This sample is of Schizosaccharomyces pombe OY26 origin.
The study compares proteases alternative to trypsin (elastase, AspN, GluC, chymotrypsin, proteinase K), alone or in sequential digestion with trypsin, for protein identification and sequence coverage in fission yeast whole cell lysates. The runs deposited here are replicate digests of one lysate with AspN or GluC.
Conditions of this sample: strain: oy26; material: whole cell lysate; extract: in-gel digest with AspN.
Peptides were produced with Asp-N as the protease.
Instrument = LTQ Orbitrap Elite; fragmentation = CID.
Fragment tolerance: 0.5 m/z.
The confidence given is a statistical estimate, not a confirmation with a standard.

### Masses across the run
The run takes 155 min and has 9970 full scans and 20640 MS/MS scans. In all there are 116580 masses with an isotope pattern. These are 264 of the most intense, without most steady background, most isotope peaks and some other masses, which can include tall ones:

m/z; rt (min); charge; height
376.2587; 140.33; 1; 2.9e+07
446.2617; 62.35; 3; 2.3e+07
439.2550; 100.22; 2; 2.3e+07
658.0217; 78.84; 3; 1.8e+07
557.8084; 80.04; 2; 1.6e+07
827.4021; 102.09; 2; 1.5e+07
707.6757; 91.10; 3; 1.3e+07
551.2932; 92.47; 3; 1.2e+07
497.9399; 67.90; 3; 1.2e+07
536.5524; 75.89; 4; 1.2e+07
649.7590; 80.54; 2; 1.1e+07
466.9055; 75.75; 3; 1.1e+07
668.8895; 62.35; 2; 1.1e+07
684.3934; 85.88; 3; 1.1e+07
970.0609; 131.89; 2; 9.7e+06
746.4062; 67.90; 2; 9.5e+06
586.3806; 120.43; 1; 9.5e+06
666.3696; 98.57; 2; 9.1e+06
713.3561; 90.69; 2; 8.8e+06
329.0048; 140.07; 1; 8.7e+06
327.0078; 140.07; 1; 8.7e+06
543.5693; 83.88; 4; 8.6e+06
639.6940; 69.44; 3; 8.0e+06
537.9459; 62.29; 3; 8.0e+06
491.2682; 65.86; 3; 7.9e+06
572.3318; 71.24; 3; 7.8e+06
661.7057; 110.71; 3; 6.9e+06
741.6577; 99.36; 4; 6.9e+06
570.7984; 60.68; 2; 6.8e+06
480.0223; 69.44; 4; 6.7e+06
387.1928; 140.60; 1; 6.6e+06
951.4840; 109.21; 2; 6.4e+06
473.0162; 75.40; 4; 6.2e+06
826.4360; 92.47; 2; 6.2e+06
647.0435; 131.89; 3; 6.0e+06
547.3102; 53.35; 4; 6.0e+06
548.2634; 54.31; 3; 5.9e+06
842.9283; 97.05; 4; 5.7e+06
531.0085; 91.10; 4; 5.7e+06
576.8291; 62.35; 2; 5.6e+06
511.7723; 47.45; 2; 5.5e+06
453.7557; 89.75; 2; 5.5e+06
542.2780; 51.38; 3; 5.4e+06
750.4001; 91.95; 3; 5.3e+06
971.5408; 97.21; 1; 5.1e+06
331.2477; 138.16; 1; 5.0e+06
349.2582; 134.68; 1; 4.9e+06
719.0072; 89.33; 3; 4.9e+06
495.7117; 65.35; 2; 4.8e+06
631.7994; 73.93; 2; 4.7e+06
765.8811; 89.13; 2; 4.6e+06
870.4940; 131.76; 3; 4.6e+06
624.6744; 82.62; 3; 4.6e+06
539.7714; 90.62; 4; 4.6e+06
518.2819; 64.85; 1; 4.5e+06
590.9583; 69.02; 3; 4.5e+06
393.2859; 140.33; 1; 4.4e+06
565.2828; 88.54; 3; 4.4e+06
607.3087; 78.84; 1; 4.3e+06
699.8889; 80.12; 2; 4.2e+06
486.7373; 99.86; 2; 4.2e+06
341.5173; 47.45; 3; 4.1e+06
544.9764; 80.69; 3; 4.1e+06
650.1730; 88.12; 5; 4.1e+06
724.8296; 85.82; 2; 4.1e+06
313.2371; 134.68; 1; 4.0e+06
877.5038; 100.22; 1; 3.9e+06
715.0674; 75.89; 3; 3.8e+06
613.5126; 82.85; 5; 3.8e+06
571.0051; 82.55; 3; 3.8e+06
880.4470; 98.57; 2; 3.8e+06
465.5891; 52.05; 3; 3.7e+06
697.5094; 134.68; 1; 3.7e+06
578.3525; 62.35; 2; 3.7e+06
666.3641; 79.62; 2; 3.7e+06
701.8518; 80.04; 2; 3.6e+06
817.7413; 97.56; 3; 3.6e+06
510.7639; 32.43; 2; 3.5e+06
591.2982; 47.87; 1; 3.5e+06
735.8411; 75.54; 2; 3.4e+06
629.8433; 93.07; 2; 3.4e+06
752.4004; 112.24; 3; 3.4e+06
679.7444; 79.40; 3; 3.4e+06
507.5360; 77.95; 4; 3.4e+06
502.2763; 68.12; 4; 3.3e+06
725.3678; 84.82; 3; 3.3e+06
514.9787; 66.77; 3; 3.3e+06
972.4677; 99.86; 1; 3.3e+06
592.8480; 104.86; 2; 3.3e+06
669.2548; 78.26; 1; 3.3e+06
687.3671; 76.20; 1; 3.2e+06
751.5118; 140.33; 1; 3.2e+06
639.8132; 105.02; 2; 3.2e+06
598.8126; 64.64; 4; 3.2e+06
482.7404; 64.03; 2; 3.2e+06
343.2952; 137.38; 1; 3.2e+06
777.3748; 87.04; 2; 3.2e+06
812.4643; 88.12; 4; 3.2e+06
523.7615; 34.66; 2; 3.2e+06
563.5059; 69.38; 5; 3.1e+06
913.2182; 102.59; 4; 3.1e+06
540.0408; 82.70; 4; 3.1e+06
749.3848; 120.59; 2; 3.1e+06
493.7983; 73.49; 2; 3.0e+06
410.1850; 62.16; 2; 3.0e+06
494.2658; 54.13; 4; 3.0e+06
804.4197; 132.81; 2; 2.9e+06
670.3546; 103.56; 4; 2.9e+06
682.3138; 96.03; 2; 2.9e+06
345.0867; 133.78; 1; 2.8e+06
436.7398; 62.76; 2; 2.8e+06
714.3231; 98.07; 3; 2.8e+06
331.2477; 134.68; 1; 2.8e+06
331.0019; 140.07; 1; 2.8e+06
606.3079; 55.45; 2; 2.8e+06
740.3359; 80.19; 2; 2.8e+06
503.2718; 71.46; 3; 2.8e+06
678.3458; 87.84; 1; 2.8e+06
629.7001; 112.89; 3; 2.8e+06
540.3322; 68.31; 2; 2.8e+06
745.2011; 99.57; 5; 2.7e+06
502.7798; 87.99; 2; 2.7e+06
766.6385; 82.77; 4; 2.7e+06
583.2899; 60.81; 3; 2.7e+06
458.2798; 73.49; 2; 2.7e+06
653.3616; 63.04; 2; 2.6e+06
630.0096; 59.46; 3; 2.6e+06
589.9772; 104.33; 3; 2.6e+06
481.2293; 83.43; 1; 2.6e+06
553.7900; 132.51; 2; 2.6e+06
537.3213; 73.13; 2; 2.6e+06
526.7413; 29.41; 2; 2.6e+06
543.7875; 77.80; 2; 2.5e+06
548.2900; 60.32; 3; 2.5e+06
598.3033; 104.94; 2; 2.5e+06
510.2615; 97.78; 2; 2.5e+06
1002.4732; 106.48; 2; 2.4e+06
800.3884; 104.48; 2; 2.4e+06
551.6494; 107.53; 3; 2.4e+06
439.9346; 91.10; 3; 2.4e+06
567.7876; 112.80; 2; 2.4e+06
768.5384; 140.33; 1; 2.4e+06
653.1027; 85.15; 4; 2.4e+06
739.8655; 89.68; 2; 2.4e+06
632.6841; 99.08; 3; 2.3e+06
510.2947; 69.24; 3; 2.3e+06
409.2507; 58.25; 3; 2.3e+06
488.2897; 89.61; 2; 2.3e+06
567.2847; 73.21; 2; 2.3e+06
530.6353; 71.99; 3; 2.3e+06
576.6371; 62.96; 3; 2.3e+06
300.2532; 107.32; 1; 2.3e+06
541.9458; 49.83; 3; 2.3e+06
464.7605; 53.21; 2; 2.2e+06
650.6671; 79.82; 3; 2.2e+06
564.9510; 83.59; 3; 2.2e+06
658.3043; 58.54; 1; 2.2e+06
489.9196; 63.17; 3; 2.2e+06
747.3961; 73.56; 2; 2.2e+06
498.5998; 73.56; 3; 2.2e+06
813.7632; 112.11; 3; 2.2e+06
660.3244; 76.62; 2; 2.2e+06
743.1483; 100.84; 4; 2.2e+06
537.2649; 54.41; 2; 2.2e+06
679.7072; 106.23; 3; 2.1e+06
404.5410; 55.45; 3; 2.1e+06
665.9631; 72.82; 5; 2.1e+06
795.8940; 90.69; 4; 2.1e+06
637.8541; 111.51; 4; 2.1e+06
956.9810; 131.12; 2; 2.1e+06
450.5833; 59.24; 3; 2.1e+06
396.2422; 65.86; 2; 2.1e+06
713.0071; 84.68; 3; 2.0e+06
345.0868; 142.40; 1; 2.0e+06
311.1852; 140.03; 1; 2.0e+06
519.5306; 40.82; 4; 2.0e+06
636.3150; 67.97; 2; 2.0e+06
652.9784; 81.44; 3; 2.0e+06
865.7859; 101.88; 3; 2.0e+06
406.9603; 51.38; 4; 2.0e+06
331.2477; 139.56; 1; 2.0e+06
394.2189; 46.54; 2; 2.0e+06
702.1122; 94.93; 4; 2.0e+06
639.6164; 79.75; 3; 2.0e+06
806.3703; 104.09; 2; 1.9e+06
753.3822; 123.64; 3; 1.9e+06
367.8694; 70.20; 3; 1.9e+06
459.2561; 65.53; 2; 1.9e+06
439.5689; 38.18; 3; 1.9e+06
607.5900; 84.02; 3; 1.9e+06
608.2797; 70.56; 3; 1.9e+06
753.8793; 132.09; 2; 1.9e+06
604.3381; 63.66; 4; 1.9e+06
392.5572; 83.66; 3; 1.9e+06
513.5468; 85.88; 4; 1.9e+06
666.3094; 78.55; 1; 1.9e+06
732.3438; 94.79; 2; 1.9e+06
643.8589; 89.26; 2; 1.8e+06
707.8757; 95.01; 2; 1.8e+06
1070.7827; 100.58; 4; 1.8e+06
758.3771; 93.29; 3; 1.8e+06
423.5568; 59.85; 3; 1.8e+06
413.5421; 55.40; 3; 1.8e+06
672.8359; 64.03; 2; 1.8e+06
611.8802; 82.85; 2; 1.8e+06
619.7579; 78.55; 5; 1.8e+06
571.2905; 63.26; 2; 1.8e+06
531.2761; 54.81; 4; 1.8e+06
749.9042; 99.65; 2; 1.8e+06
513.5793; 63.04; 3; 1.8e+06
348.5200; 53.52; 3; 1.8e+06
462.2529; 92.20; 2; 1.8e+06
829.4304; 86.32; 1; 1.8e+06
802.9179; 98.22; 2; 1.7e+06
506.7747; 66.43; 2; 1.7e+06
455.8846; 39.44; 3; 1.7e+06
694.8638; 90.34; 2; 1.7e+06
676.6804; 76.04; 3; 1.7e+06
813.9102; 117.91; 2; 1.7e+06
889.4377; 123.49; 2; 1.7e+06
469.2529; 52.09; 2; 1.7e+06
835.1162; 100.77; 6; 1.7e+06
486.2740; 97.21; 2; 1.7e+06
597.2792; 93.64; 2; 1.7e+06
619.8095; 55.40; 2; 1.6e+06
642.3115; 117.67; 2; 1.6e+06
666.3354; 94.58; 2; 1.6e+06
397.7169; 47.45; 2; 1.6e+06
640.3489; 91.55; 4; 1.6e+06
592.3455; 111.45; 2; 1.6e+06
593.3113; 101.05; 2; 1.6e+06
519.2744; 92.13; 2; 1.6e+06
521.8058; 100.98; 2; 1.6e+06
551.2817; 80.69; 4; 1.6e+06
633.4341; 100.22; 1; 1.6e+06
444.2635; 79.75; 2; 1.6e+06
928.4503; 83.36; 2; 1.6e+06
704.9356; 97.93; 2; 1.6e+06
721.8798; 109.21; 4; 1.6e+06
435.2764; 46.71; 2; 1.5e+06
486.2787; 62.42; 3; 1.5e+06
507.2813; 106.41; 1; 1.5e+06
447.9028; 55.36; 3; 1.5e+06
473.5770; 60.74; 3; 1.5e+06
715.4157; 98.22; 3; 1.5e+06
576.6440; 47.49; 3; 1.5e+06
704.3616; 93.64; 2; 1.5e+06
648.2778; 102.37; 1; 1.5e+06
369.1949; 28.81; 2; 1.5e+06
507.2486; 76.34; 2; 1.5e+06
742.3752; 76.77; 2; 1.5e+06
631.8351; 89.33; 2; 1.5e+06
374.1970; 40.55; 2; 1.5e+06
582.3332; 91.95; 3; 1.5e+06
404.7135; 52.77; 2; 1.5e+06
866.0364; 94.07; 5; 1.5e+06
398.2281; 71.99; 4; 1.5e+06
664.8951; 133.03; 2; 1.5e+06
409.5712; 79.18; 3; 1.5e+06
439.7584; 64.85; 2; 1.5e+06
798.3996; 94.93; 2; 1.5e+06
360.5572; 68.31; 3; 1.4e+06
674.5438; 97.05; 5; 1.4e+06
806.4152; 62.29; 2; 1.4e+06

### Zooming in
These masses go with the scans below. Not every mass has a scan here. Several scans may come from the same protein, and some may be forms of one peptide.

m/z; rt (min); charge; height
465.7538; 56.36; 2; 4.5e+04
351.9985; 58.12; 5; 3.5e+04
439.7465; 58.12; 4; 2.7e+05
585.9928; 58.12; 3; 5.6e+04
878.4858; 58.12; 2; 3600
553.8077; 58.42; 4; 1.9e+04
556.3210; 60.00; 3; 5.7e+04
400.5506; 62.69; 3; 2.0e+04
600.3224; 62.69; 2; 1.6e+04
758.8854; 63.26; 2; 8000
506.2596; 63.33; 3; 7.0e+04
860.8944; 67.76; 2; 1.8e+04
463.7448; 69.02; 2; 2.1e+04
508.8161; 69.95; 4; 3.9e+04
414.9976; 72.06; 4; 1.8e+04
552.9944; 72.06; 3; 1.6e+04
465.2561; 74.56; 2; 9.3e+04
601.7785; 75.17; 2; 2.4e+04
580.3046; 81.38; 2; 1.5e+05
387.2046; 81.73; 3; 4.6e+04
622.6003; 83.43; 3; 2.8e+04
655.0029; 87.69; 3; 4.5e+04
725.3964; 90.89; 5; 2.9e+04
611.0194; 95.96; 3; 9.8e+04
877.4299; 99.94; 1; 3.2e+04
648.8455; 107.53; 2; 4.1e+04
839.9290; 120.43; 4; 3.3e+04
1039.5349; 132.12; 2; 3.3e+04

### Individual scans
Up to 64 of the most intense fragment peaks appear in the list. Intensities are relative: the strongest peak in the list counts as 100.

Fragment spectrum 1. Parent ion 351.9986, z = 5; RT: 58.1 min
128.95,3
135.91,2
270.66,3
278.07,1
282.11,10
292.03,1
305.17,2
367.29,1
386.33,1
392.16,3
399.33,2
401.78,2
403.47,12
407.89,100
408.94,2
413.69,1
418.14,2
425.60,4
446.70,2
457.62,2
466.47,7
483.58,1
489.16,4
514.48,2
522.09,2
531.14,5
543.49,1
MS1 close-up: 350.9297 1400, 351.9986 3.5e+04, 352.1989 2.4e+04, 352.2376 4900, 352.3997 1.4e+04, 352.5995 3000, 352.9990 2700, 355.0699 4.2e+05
Fragment assignments:
m/z 401.78: y7++
m/z 466.47: y8++
m/z 531.14: y9++
m/z 489.16: y12+++
m/z 128.95: b2+
Best match: GAYKYLEELAKKKQS [very high]

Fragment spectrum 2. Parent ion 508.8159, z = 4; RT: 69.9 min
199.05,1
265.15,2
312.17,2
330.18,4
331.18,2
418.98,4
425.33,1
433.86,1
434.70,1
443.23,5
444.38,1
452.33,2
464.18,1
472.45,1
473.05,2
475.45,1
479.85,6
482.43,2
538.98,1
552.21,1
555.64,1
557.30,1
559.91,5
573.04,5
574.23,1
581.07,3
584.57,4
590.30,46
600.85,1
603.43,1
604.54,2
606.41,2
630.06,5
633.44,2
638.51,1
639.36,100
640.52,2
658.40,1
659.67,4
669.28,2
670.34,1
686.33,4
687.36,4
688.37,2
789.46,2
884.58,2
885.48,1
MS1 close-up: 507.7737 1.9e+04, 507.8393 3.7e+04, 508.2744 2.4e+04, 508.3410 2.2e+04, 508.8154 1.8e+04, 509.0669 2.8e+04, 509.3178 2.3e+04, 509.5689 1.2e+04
Fragment assignments:
m/z 590.30: b15+++
m/z 639.36: b16+++
Best match: DLYLRKKLKRGIPSVFV [high]

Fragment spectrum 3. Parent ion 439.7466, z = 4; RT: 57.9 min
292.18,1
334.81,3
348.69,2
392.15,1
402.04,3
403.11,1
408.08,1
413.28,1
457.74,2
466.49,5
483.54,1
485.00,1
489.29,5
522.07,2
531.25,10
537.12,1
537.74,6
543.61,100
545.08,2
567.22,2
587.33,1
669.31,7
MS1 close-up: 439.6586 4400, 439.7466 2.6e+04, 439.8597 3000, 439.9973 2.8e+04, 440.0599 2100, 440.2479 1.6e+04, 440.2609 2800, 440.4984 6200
The same neutral mass as scan 1, at another charge and at about the same time. The peaks in common include that scan's y8++, y9++ and y12+++.
Fragment assignments:
m/z 466.49: y8++
m/z 531.25: y9++
m/z 669.31: y11++
m/z 489.29: y12+++
m/z 543.61: y13+++
Best match: GAYKYLEELAKKKQS [very high]

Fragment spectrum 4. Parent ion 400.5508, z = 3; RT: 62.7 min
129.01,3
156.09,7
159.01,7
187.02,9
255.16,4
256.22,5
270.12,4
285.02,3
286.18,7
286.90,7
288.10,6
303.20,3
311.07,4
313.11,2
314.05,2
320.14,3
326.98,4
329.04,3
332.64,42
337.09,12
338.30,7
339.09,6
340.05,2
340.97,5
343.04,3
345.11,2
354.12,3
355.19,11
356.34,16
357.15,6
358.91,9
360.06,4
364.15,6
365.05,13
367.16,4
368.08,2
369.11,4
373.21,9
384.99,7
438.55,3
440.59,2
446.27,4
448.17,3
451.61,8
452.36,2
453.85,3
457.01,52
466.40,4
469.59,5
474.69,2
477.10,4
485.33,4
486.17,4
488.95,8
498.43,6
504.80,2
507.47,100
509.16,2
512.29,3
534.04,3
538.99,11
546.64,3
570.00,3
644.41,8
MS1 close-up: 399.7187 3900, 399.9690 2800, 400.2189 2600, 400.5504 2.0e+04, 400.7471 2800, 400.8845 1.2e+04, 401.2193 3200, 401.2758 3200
Fragment assignments:
m/z 156.09: y1+
m/z 457.01: y8++
m/z 507.47: y9++
m/z 187.02: b2+
m/z 332.64: y9-H2O+++
m/z 373.21: a4+
Best match: DATISSRLSLH [very high]

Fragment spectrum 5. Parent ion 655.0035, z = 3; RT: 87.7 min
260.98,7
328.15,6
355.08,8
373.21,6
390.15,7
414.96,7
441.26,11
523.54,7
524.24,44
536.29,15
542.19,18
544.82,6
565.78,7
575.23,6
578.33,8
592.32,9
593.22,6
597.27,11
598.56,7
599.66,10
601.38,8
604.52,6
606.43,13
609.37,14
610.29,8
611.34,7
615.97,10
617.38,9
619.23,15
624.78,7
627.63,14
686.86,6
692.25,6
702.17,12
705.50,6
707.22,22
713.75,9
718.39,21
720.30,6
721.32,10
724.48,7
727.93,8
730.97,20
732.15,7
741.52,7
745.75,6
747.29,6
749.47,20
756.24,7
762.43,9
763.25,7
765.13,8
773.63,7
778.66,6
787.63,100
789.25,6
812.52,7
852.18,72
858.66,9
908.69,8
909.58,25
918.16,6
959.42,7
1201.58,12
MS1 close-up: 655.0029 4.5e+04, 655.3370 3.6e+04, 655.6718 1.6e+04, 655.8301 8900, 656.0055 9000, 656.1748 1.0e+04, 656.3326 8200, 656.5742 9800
Fragment assignments:
m/z 390.15: y3+
m/z 762.43: y6+
m/z 749.47: b6+
m/z 959.42: b8+
m/z 544.82: b9++
m/z 1201.58: b10+
m/z 601.38: b10++
m/z 730.97: b12++
m/z 787.63: b13++
m/z 852.18: b14++
m/z 606.43: b15+++
m/z 373.21: y3-NH3+
m/z 592.32: b10-H2O++
m/z 721.32: a6+
Best match: DRLYNSPIEIKMLENQ [very high]

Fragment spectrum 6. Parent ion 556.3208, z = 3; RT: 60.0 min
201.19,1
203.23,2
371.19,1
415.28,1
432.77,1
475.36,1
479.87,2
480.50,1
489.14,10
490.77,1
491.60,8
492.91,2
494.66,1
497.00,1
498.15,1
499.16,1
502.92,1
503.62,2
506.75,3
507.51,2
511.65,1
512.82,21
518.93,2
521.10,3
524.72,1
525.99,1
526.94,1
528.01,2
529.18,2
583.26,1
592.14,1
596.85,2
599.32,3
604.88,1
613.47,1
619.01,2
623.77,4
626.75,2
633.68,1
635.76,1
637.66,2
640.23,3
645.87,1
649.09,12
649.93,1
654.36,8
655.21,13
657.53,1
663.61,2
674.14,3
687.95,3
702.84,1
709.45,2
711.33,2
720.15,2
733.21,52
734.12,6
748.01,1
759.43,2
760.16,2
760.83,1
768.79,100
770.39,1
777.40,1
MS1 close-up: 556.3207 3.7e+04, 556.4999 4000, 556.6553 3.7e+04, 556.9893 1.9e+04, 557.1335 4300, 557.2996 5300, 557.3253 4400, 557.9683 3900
Fragment assignments:
m/z 720.15: y14++
m/z 649.09: b12++
m/z 733.21: b14++
m/z 489.14: b14+++
m/z 768.79: b15++
m/z 512.82: b15+++
Best match: DIDGKKITRPATPAAL [very high]

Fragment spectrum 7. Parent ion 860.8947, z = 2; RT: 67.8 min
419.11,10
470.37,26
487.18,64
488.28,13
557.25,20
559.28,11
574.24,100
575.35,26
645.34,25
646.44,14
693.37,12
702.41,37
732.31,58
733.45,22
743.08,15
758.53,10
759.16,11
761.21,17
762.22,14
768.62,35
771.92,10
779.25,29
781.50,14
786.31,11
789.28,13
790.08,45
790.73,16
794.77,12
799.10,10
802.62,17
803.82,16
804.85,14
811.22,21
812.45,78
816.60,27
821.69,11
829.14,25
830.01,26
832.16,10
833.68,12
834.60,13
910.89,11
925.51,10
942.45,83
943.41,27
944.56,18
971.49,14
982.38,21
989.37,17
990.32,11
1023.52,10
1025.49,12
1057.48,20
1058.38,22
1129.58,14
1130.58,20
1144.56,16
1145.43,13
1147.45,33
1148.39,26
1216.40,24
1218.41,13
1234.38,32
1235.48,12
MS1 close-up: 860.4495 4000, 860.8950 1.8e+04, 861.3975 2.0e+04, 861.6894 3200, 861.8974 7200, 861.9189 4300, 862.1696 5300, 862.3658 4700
Fragment assignments:
m/z 487.18: y4+
m/z 574.24: y5+
m/z 645.34: y6+
m/z 732.31: y7+
m/z 942.45: y9+
m/z 1057.48: y10+
m/z 1144.56: y11+
m/z 702.41: y14++
m/z 419.11: b4+
m/z 779.25: b8+
m/z 989.37: b10+
m/z 1147.45: b12+
m/z 1234.38: b13+
m/z 557.25: y5-NH3+
m/z 761.21: b8-H2O+
m/z 1058.38: b11-H2O+
m/z 1216.40: b13-H2O+
m/z 488.28: y4+ isotope
m/z 575.35: y5+ isotope
m/z 733.45: y7+ isotope
m/z 943.41: y9+ isotope
m/z 990.32: b10+ isotope
m/z 1145.43: y11+ isotope
m/z 1148.39: b12+ isotope
m/z 1235.48: b13+ isotope
Best match: DAMTGTSDPLSASPRTN [very high]

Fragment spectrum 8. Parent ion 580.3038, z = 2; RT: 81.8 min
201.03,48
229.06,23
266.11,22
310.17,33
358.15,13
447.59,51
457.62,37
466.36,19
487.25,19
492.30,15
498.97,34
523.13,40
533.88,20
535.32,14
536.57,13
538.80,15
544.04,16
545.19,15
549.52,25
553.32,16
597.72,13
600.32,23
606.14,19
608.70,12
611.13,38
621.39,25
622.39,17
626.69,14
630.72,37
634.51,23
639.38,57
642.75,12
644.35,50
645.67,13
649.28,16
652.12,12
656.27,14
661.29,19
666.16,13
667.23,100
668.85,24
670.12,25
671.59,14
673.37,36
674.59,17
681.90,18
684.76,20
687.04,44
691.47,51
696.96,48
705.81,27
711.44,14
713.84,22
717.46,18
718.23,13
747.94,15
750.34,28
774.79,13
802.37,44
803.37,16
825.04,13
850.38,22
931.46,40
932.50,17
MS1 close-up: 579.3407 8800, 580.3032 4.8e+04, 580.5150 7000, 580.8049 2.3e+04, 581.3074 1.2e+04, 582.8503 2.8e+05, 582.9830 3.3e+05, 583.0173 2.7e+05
Fragment assignments:
m/z 310.17: y2+
m/z 673.37: y5+
m/z 802.37: y6+
m/z 931.46: y7+
m/z 466.36: y7++
m/z 229.06: b2+
m/z 358.15: b3+
m/z 487.25: b4+
m/z 600.32: b5+
m/z 850.38: b7+
m/z 201.03: a2+
m/z 803.37: y6+ isotope
m/z 932.50: y7+ isotope
Best match: DLEELIHKY [very high]

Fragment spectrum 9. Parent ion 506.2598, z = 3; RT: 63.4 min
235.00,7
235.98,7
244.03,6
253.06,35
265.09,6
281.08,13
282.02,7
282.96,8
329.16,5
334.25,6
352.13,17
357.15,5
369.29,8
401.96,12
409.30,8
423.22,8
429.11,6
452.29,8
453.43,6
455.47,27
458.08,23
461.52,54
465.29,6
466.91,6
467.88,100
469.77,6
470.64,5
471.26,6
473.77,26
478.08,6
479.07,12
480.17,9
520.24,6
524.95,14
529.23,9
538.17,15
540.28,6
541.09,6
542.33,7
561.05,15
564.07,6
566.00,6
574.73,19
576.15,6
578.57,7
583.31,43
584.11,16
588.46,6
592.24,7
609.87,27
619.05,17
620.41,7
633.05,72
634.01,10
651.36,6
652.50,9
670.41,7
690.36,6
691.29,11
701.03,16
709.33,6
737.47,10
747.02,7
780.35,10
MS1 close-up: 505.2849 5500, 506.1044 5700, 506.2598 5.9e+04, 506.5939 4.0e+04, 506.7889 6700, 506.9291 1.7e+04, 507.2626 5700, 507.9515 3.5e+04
Fragment assignments:
m/z 281.08: y2+
m/z 737.47: y6+
m/z 369.29: y6++
m/z 583.31: y10++
m/z 633.05: y11++
m/z 253.06: b2+
m/z 352.13: b3+
m/z 651.36: b6+
m/z 780.35: b7+
m/z 619.05: b11++
m/z 592.24: y5-NH3+
m/z 235.00: b2-H2O+
m/z 609.87: b11-H2O++
m/z 691.29: b12-H2O++
m/z 538.17: b5+ or y4+
Best match: DHVGELEKAEKYV [very high]

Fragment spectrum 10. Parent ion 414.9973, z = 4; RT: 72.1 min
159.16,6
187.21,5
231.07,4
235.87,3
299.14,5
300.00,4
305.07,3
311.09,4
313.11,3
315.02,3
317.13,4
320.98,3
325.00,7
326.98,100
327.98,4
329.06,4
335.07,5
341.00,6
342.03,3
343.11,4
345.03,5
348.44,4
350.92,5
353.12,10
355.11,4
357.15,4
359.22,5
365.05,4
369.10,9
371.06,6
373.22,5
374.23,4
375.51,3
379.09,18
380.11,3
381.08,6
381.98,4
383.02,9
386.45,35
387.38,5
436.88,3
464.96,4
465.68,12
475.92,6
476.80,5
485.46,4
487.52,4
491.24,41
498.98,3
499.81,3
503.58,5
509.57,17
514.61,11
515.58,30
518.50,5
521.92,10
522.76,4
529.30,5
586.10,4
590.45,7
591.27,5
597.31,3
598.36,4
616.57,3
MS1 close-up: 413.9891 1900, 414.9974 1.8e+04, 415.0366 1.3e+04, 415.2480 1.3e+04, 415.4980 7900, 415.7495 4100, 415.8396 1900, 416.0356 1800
Fragment assignments:
m/z 359.22: y3+
m/z 465.68: y8++
m/z 491.24: y12+++
m/z 514.61: y13+++
m/z 509.57: b13+++
Best match: DAYKHLLSIEKKVL [very high]

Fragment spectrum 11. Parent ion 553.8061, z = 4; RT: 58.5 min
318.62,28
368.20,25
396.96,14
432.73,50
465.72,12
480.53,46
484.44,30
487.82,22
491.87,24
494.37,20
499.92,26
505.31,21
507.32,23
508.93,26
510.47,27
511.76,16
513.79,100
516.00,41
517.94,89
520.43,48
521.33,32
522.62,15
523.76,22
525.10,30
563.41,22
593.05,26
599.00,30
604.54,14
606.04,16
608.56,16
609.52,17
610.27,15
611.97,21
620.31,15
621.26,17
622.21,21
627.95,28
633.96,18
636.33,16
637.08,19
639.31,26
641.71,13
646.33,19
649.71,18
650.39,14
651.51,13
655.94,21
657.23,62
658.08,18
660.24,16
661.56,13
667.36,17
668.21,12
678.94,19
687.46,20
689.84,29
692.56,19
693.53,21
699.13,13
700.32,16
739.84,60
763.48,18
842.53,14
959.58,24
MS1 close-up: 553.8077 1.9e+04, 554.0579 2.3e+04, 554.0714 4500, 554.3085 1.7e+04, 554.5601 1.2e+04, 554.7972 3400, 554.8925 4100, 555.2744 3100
Fragment assignments:
m/z 763.48: y7+
m/z 959.58: y9+
m/z 480.53: y9++
m/z 739.84: y14++
m/z 657.23: y18+++
m/z 636.33: b5+
m/z 368.20: b6++
m/z 513.79: b9++
m/z 563.41: b10++
Best match: DQHRVVGAYVKPVSKESTLV [very high]

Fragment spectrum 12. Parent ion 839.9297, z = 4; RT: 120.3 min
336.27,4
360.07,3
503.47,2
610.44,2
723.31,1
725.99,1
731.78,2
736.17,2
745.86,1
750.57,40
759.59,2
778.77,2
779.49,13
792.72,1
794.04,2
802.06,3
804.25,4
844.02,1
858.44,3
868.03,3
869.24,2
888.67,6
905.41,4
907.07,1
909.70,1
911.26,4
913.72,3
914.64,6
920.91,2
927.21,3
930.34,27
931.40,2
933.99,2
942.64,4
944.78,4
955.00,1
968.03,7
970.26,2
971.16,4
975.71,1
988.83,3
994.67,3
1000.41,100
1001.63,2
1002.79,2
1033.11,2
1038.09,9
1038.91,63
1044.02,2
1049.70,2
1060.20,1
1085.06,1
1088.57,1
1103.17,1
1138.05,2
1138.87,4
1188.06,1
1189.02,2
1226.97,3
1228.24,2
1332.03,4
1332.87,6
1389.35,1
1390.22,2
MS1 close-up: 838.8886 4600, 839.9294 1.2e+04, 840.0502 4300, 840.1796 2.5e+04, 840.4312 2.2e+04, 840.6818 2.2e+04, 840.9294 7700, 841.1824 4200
Fragment assignments:
m/z 336.27: y3+
m/z 868.03: y23+++
m/z 1038.09: y28+++
m/z 360.07: b3+
m/z 914.64: y8-H2O+
Best match: DEDPLGENLVATSEPLKEAQKC[Carbamidomethyl]LEKLLPYG [moderate]

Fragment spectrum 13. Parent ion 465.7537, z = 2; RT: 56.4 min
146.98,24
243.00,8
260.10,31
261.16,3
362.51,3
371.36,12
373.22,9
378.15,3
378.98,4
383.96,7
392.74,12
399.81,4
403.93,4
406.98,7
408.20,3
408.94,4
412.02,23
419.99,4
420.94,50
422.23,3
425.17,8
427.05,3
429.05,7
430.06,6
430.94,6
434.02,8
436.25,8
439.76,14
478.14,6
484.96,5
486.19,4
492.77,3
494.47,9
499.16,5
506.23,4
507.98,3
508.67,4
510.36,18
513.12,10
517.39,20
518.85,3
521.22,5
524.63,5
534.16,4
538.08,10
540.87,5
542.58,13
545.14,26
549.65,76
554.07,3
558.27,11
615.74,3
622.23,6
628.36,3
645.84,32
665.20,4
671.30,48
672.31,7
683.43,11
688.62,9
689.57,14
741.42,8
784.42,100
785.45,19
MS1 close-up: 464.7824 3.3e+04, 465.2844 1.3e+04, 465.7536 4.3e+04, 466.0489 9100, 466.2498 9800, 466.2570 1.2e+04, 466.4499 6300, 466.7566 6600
Fragment assignments:
m/z 146.98: y1+
m/z 260.10: y2+
m/z 671.30: b6+
m/z 784.42: b7+
m/z 392.74: b7++
m/z 373.22: y3+ or b3+
m/z 558.27: y5+ or b5+
m/z 672.31: b6+ isotope
m/z 785.45: b7+ isotope
Best match: DTRNALLQ [very high]

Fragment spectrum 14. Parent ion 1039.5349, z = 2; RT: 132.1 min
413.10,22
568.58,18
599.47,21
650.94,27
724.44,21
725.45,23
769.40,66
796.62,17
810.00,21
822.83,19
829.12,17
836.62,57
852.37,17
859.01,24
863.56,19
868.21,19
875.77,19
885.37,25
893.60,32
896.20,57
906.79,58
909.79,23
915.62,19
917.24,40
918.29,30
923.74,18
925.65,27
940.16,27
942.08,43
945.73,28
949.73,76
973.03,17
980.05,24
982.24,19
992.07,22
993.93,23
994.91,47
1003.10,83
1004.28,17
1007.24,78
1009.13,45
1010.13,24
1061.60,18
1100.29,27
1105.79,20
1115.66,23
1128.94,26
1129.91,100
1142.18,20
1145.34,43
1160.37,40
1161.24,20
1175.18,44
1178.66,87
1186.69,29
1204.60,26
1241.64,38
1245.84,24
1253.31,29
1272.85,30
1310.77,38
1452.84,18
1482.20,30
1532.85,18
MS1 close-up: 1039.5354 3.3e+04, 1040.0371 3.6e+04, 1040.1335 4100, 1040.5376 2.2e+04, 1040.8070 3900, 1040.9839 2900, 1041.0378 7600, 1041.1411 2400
Fragment assignments:
m/z 925.65: y8+
m/z 769.40: b7+
m/z 1452.84: b14+
m/z 1204.60: y11-H2O+
Best match: DQIPIAMSPLSNNALFLAY [low]

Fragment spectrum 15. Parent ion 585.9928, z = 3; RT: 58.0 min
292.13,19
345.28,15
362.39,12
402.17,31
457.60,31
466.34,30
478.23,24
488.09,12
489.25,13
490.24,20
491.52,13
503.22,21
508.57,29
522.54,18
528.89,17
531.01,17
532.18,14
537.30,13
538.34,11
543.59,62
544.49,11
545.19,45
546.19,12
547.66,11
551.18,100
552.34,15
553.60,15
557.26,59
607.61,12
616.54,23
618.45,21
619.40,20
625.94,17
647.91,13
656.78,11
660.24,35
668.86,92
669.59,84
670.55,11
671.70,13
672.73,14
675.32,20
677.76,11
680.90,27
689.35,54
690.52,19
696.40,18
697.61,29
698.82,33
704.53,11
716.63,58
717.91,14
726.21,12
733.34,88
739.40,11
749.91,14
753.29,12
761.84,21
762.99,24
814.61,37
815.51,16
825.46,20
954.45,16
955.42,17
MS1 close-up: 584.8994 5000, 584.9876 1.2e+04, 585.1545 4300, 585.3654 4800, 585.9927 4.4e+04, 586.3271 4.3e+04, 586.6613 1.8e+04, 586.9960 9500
Same neutral mass as scan 3, in a different charge state and at about the same time. The peaks in common include that scan's y8++, y9++, y11++ and y13+++.
Fragment assignments:
m/z 362.39: y3+
m/z 490.24: y4+
m/z 618.45: y5+
m/z 689.35: y6+
m/z 466.34: y8++
m/z 531.01: y9++
m/z 668.86: y11++
m/z 733.34: y12++
m/z 814.61: y13++
m/z 543.59: y13+++
m/z 292.13: b3+
m/z 696.40: b6+
m/z 825.46: b7+
m/z 954.45: b8+
m/z 761.84: b13++
m/z 551.18: b14+++
m/z 402.17: y7++ or b4-H2O+
m/z 690.52: y6+ isotope
Best match: GAYKYLEELAKKKQS [very high]

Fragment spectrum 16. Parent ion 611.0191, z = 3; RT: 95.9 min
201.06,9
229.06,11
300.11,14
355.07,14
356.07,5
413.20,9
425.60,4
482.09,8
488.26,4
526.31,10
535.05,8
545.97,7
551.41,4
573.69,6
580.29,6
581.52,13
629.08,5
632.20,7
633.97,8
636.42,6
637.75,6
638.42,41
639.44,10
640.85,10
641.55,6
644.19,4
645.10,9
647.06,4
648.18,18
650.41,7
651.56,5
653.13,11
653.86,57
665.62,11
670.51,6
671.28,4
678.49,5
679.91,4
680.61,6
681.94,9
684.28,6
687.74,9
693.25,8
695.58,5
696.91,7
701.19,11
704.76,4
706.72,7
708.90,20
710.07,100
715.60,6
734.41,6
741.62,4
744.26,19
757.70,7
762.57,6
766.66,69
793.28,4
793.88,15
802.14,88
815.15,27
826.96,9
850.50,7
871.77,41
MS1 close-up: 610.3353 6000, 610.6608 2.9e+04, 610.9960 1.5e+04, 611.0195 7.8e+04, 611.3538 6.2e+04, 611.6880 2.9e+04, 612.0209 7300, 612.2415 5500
Fragment assignments:
m/z 693.25: y6+
m/z 545.97: y9++
m/z 653.86: y11++
m/z 710.07: y12++
m/z 766.66: y13++
m/z 802.14: y14++
m/z 535.05: y14+++
m/z 229.06: b2+
m/z 300.11: b3+
m/z 413.20: b4+
m/z 526.31: b5+
m/z 633.97: b11++
m/z 715.60: b12++
m/z 815.15: b14++
m/z 871.77: b15++
m/z 581.52: b15+++
m/z 636.42: b6-H2O+
m/z 201.06: a2+
Best match: DLALLQSQLRQYKALA [very high]

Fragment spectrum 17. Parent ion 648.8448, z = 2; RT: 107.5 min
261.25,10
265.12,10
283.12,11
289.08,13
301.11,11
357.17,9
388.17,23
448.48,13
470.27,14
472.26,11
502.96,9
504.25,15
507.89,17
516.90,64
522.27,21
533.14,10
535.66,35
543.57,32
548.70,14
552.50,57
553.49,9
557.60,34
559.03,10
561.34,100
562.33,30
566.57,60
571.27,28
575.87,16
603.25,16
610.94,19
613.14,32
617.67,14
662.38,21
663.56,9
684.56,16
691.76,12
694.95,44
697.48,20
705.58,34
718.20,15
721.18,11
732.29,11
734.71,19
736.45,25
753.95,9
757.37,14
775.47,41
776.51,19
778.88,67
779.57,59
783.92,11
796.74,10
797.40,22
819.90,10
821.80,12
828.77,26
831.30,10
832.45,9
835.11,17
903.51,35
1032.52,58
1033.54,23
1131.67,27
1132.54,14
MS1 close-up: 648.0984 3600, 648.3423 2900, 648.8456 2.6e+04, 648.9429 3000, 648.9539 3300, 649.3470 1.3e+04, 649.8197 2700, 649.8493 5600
Fragment assignments:
m/z 265.12: y2+
m/z 522.27: y4+
m/z 736.45: y6+
m/z 301.11: b3+
m/z 561.34: b5+
m/z 662.38: b6+
m/z 775.47: b7+
m/z 903.51: b8+
m/z 1032.52: b9+
m/z 516.90: b9++
m/z 1131.67: b10+
m/z 566.57: b10++
m/z 504.25: y4-H2O+
m/z 283.12: b3-H2O+
m/z 757.37: b7-H2O+
m/z 562.33: b5+ isotope
m/z 663.56: b6+ isotope
m/z 776.51: b7+ isotope
m/z 1033.54: b9+ isotope
m/z 1132.54: b10+ isotope
Best match: DGKFLTLQEVF [very high]

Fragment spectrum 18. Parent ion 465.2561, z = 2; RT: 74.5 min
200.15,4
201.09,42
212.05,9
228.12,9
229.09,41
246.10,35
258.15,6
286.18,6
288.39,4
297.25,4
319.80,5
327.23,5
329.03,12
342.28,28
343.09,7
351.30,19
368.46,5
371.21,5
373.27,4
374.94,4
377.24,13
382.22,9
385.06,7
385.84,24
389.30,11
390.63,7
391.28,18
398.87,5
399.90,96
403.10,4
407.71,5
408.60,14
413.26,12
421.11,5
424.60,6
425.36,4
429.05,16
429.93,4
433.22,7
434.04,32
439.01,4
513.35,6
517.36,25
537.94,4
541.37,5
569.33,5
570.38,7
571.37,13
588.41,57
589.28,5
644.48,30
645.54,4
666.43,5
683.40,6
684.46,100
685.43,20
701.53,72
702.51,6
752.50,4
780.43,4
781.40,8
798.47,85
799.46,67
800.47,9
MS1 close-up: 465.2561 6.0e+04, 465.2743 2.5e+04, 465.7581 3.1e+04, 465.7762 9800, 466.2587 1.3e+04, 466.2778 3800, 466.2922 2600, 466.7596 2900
Fragment assignments:
m/z 246.10: y2+
m/z 644.48: y5+
m/z 286.18: b3+
m/z 571.37: b5+
m/z 684.46: b6+
m/z 798.47: b7+
m/z 399.90: b7++
m/z 228.12: y2-H2O+
m/z 342.28: y3-NH3+
m/z 666.43: b6-H2O+
m/z 780.43: b7-H2O+
m/z 781.40: b7-NH3+
m/z 258.15: a3+
m/z 645.54: y5+ isotope
m/z 685.43: b6+ isotope
Best match: DGIREINI [high]; alternatively LDRDALGGL [very low]

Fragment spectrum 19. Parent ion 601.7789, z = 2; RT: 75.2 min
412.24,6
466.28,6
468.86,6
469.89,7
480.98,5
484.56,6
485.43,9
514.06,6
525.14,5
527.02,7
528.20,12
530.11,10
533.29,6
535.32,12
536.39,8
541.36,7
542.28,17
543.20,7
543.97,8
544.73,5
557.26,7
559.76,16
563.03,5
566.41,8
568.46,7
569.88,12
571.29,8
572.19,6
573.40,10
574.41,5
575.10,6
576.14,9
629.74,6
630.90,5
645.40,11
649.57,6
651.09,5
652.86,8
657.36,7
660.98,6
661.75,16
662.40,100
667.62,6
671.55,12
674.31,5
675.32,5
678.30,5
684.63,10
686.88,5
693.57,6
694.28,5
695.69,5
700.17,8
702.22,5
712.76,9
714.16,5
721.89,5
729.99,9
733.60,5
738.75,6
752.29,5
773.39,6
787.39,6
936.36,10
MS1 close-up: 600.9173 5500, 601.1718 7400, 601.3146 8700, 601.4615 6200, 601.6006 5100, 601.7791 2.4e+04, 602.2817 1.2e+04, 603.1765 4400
Fragment assignments:
m/z 485.43: b4+
m/z 645.40: b5+
m/z 773.39: b6+
m/z 936.36: b7+
m/z 542.28: b8++
m/z 412.24: y3-H2O+
Best match: DKQLC[Carbamidomethyl]QYFT [high]

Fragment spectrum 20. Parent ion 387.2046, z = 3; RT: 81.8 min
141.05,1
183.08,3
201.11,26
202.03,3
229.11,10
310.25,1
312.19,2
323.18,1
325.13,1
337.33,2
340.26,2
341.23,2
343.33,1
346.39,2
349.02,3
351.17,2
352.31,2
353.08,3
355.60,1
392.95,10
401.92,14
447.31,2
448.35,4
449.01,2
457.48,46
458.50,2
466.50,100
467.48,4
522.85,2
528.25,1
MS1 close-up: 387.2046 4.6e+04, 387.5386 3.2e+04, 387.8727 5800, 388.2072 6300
Fragment assignments:
m/z 447.31: y3+
m/z 401.92: y6++
m/z 466.50: y7++
m/z 229.11: b2+
m/z 392.95: y6-H2O++
m/z 457.48: y7-H2O++
m/z 340.26: b3-H2O+
m/z 201.11: a2+
Best match: DLEELIHKY [very high]

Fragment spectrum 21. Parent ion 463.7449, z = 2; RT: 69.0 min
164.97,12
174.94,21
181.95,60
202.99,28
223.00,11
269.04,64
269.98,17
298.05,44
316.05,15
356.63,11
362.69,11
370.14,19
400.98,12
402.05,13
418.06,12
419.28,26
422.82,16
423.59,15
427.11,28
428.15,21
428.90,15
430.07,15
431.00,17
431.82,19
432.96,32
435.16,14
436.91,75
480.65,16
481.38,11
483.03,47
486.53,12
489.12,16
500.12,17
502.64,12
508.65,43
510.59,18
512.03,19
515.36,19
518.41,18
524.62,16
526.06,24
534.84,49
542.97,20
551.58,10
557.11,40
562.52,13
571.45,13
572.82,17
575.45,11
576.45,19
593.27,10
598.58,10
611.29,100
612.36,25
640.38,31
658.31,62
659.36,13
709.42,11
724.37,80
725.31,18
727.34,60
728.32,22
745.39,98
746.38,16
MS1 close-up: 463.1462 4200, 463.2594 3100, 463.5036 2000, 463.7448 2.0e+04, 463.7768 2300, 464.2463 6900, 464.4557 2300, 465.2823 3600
Fragment assignments:
m/z 181.95: y1+
m/z 269.04: y2+
m/z 370.14: y3+
m/z 483.03: y4+
m/z 611.29: y5+
m/z 724.37: y6+
m/z 362.69: y6++
m/z 202.99: b2+
m/z 316.05: b3+
m/z 658.31: b6+
m/z 745.39: b7+
m/z 593.27: y5-H2O+
m/z 298.05: b3-H2O+
m/z 427.11: b4-NH3+
m/z 727.34: b7-H2O+
m/z 174.94: a2+
m/z 612.36: y5+ isotope
m/z 659.36: b6+ isotope
m/z 725.31: y6+ isotope
m/z 746.38: b7+ isotope
Best match: DSLKLTSY [very high]

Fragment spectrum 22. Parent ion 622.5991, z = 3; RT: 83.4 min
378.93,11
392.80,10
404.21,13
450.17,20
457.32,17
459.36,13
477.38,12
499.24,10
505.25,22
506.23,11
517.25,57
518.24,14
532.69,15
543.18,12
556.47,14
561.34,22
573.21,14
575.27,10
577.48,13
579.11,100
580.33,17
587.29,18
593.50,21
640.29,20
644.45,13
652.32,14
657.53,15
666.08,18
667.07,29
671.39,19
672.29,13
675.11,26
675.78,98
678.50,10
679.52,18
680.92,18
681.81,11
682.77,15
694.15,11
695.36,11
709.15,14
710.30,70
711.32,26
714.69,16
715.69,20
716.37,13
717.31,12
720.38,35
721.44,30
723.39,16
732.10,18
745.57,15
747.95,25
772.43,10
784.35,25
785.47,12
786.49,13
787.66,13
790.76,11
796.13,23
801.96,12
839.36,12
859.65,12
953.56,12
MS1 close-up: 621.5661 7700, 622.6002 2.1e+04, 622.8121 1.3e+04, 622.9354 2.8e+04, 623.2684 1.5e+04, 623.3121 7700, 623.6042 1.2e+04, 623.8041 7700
Fragment assignments:
m/z 450.17: y3+
m/z 710.30: y5+
m/z 839.36: y6+
m/z 477.38: y7++
m/z 732.10: y12++
m/z 796.13: y13++
m/z 404.21: b3+
m/z 517.25: b4+
m/z 671.39: b6+
m/z 784.35: b7+
m/z 392.80: b7++
m/z 457.32: b8++
m/z 644.45: b11++
m/z 499.24: b4-H2O+
m/z 579.11: y4+ or b10++
m/z 518.24: b4+ isotope
m/z 711.32: y5+ isotope
m/z 785.47: b7+ isotope
Best match: DC[Carbamidomethyl]KIPGIENEMEYHM [very high]

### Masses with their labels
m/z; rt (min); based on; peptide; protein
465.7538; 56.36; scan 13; DTRNALLQ; nat1
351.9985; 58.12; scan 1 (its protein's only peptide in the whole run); GAYKYLEELAKKKQS; rpl15 (or a close relative) (rests on one peptide)
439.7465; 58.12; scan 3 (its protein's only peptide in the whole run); GAYKYLEELAKKKQS; rpl15 (or a close relative) (rests on one peptide)
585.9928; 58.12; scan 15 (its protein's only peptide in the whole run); GAYKYLEELAKKKQS; rpl15 (or a close relative) (rests on one peptide)
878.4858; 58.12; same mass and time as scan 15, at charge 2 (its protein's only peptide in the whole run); GAYKYLEELAKKKQS; rpl15 (or a close relative) (rests on one peptide)
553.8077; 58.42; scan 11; DQHRVVGAYVKPVSKESTLV; SPBC1105.08
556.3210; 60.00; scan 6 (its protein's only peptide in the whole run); DIDGKKITRPATPAAL; erb1 (rests on one peptide)
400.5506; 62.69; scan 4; DATISSRLSLH; ada1
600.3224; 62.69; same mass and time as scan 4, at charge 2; DATISSRLSLH; ada1
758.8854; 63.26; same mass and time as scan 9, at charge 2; DHVGELEKAEKYV; nat1
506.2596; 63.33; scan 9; DHVGELEKAEKYV; nat1
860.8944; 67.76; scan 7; DAMTGTSDPLSASPRTN; ada1
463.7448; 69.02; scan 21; DSLKLTSY; ada1
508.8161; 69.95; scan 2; DLYLRKKLKRGIPSVFV; nat1
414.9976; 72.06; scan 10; DAYKHLLSIEKKVL; nat1
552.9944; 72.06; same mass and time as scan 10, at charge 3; DAYKHLLSIEKKVL; nat1
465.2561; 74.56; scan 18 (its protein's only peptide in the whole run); DGIREINI; SPAC31A2.04c (rests on one peptide)
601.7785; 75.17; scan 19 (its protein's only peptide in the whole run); DKQLC[Carbamidomethyl]QYFT; SPBC21C3.15c (rests on one peptide)
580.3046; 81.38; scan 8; DLEELIHKY; ada1
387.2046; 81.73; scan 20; DLEELIHKY; ada1
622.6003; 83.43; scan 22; DC[Carbamidomethyl]KIPGIENEMEYHM; ada1
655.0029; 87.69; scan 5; DRLYNSPIEIKMLENQ; SPBC1105.08
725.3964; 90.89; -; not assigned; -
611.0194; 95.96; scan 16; DLALLQSQLRQYKALA; nat1
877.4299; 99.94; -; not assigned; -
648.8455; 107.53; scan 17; DGKFLTLQEVF; ada1
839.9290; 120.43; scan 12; DEDPLGENLVATSEPLKEAQKC[Carbamidomethyl]LEKLLPYG (uncertain); nat1, if the peptide is right
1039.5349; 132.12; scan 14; DQIPIAMSPLSNNALFLAY (only a guess); ada1, if the peptide is right

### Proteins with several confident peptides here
- Scans 2, 9, 10, 13 and 16: 5 peptides of N-terminal acetyltransferase A complex subunit nat1 (nat1, O74985). These scans cover residues 117-140, 206-219, 316-332 and 391-403 of its 729 residues. Scan 12 may belong here too.
- Scans 4, 7, 8, 17, 20, 21 and 22: 6 peptides of AMP deaminase (ada1, P50998). These scans cover residues 212-226, 351-369 and 761-797 of its 831 residues. Scan 14 may belong here too.
- Scans 5 and 11: 2 peptides of Transmembrane 9 superfamily protein C1105.08 (SPBC1105.08, Q9Y819). These scans cover residues 94-109 and 192-211 of its 629 residues.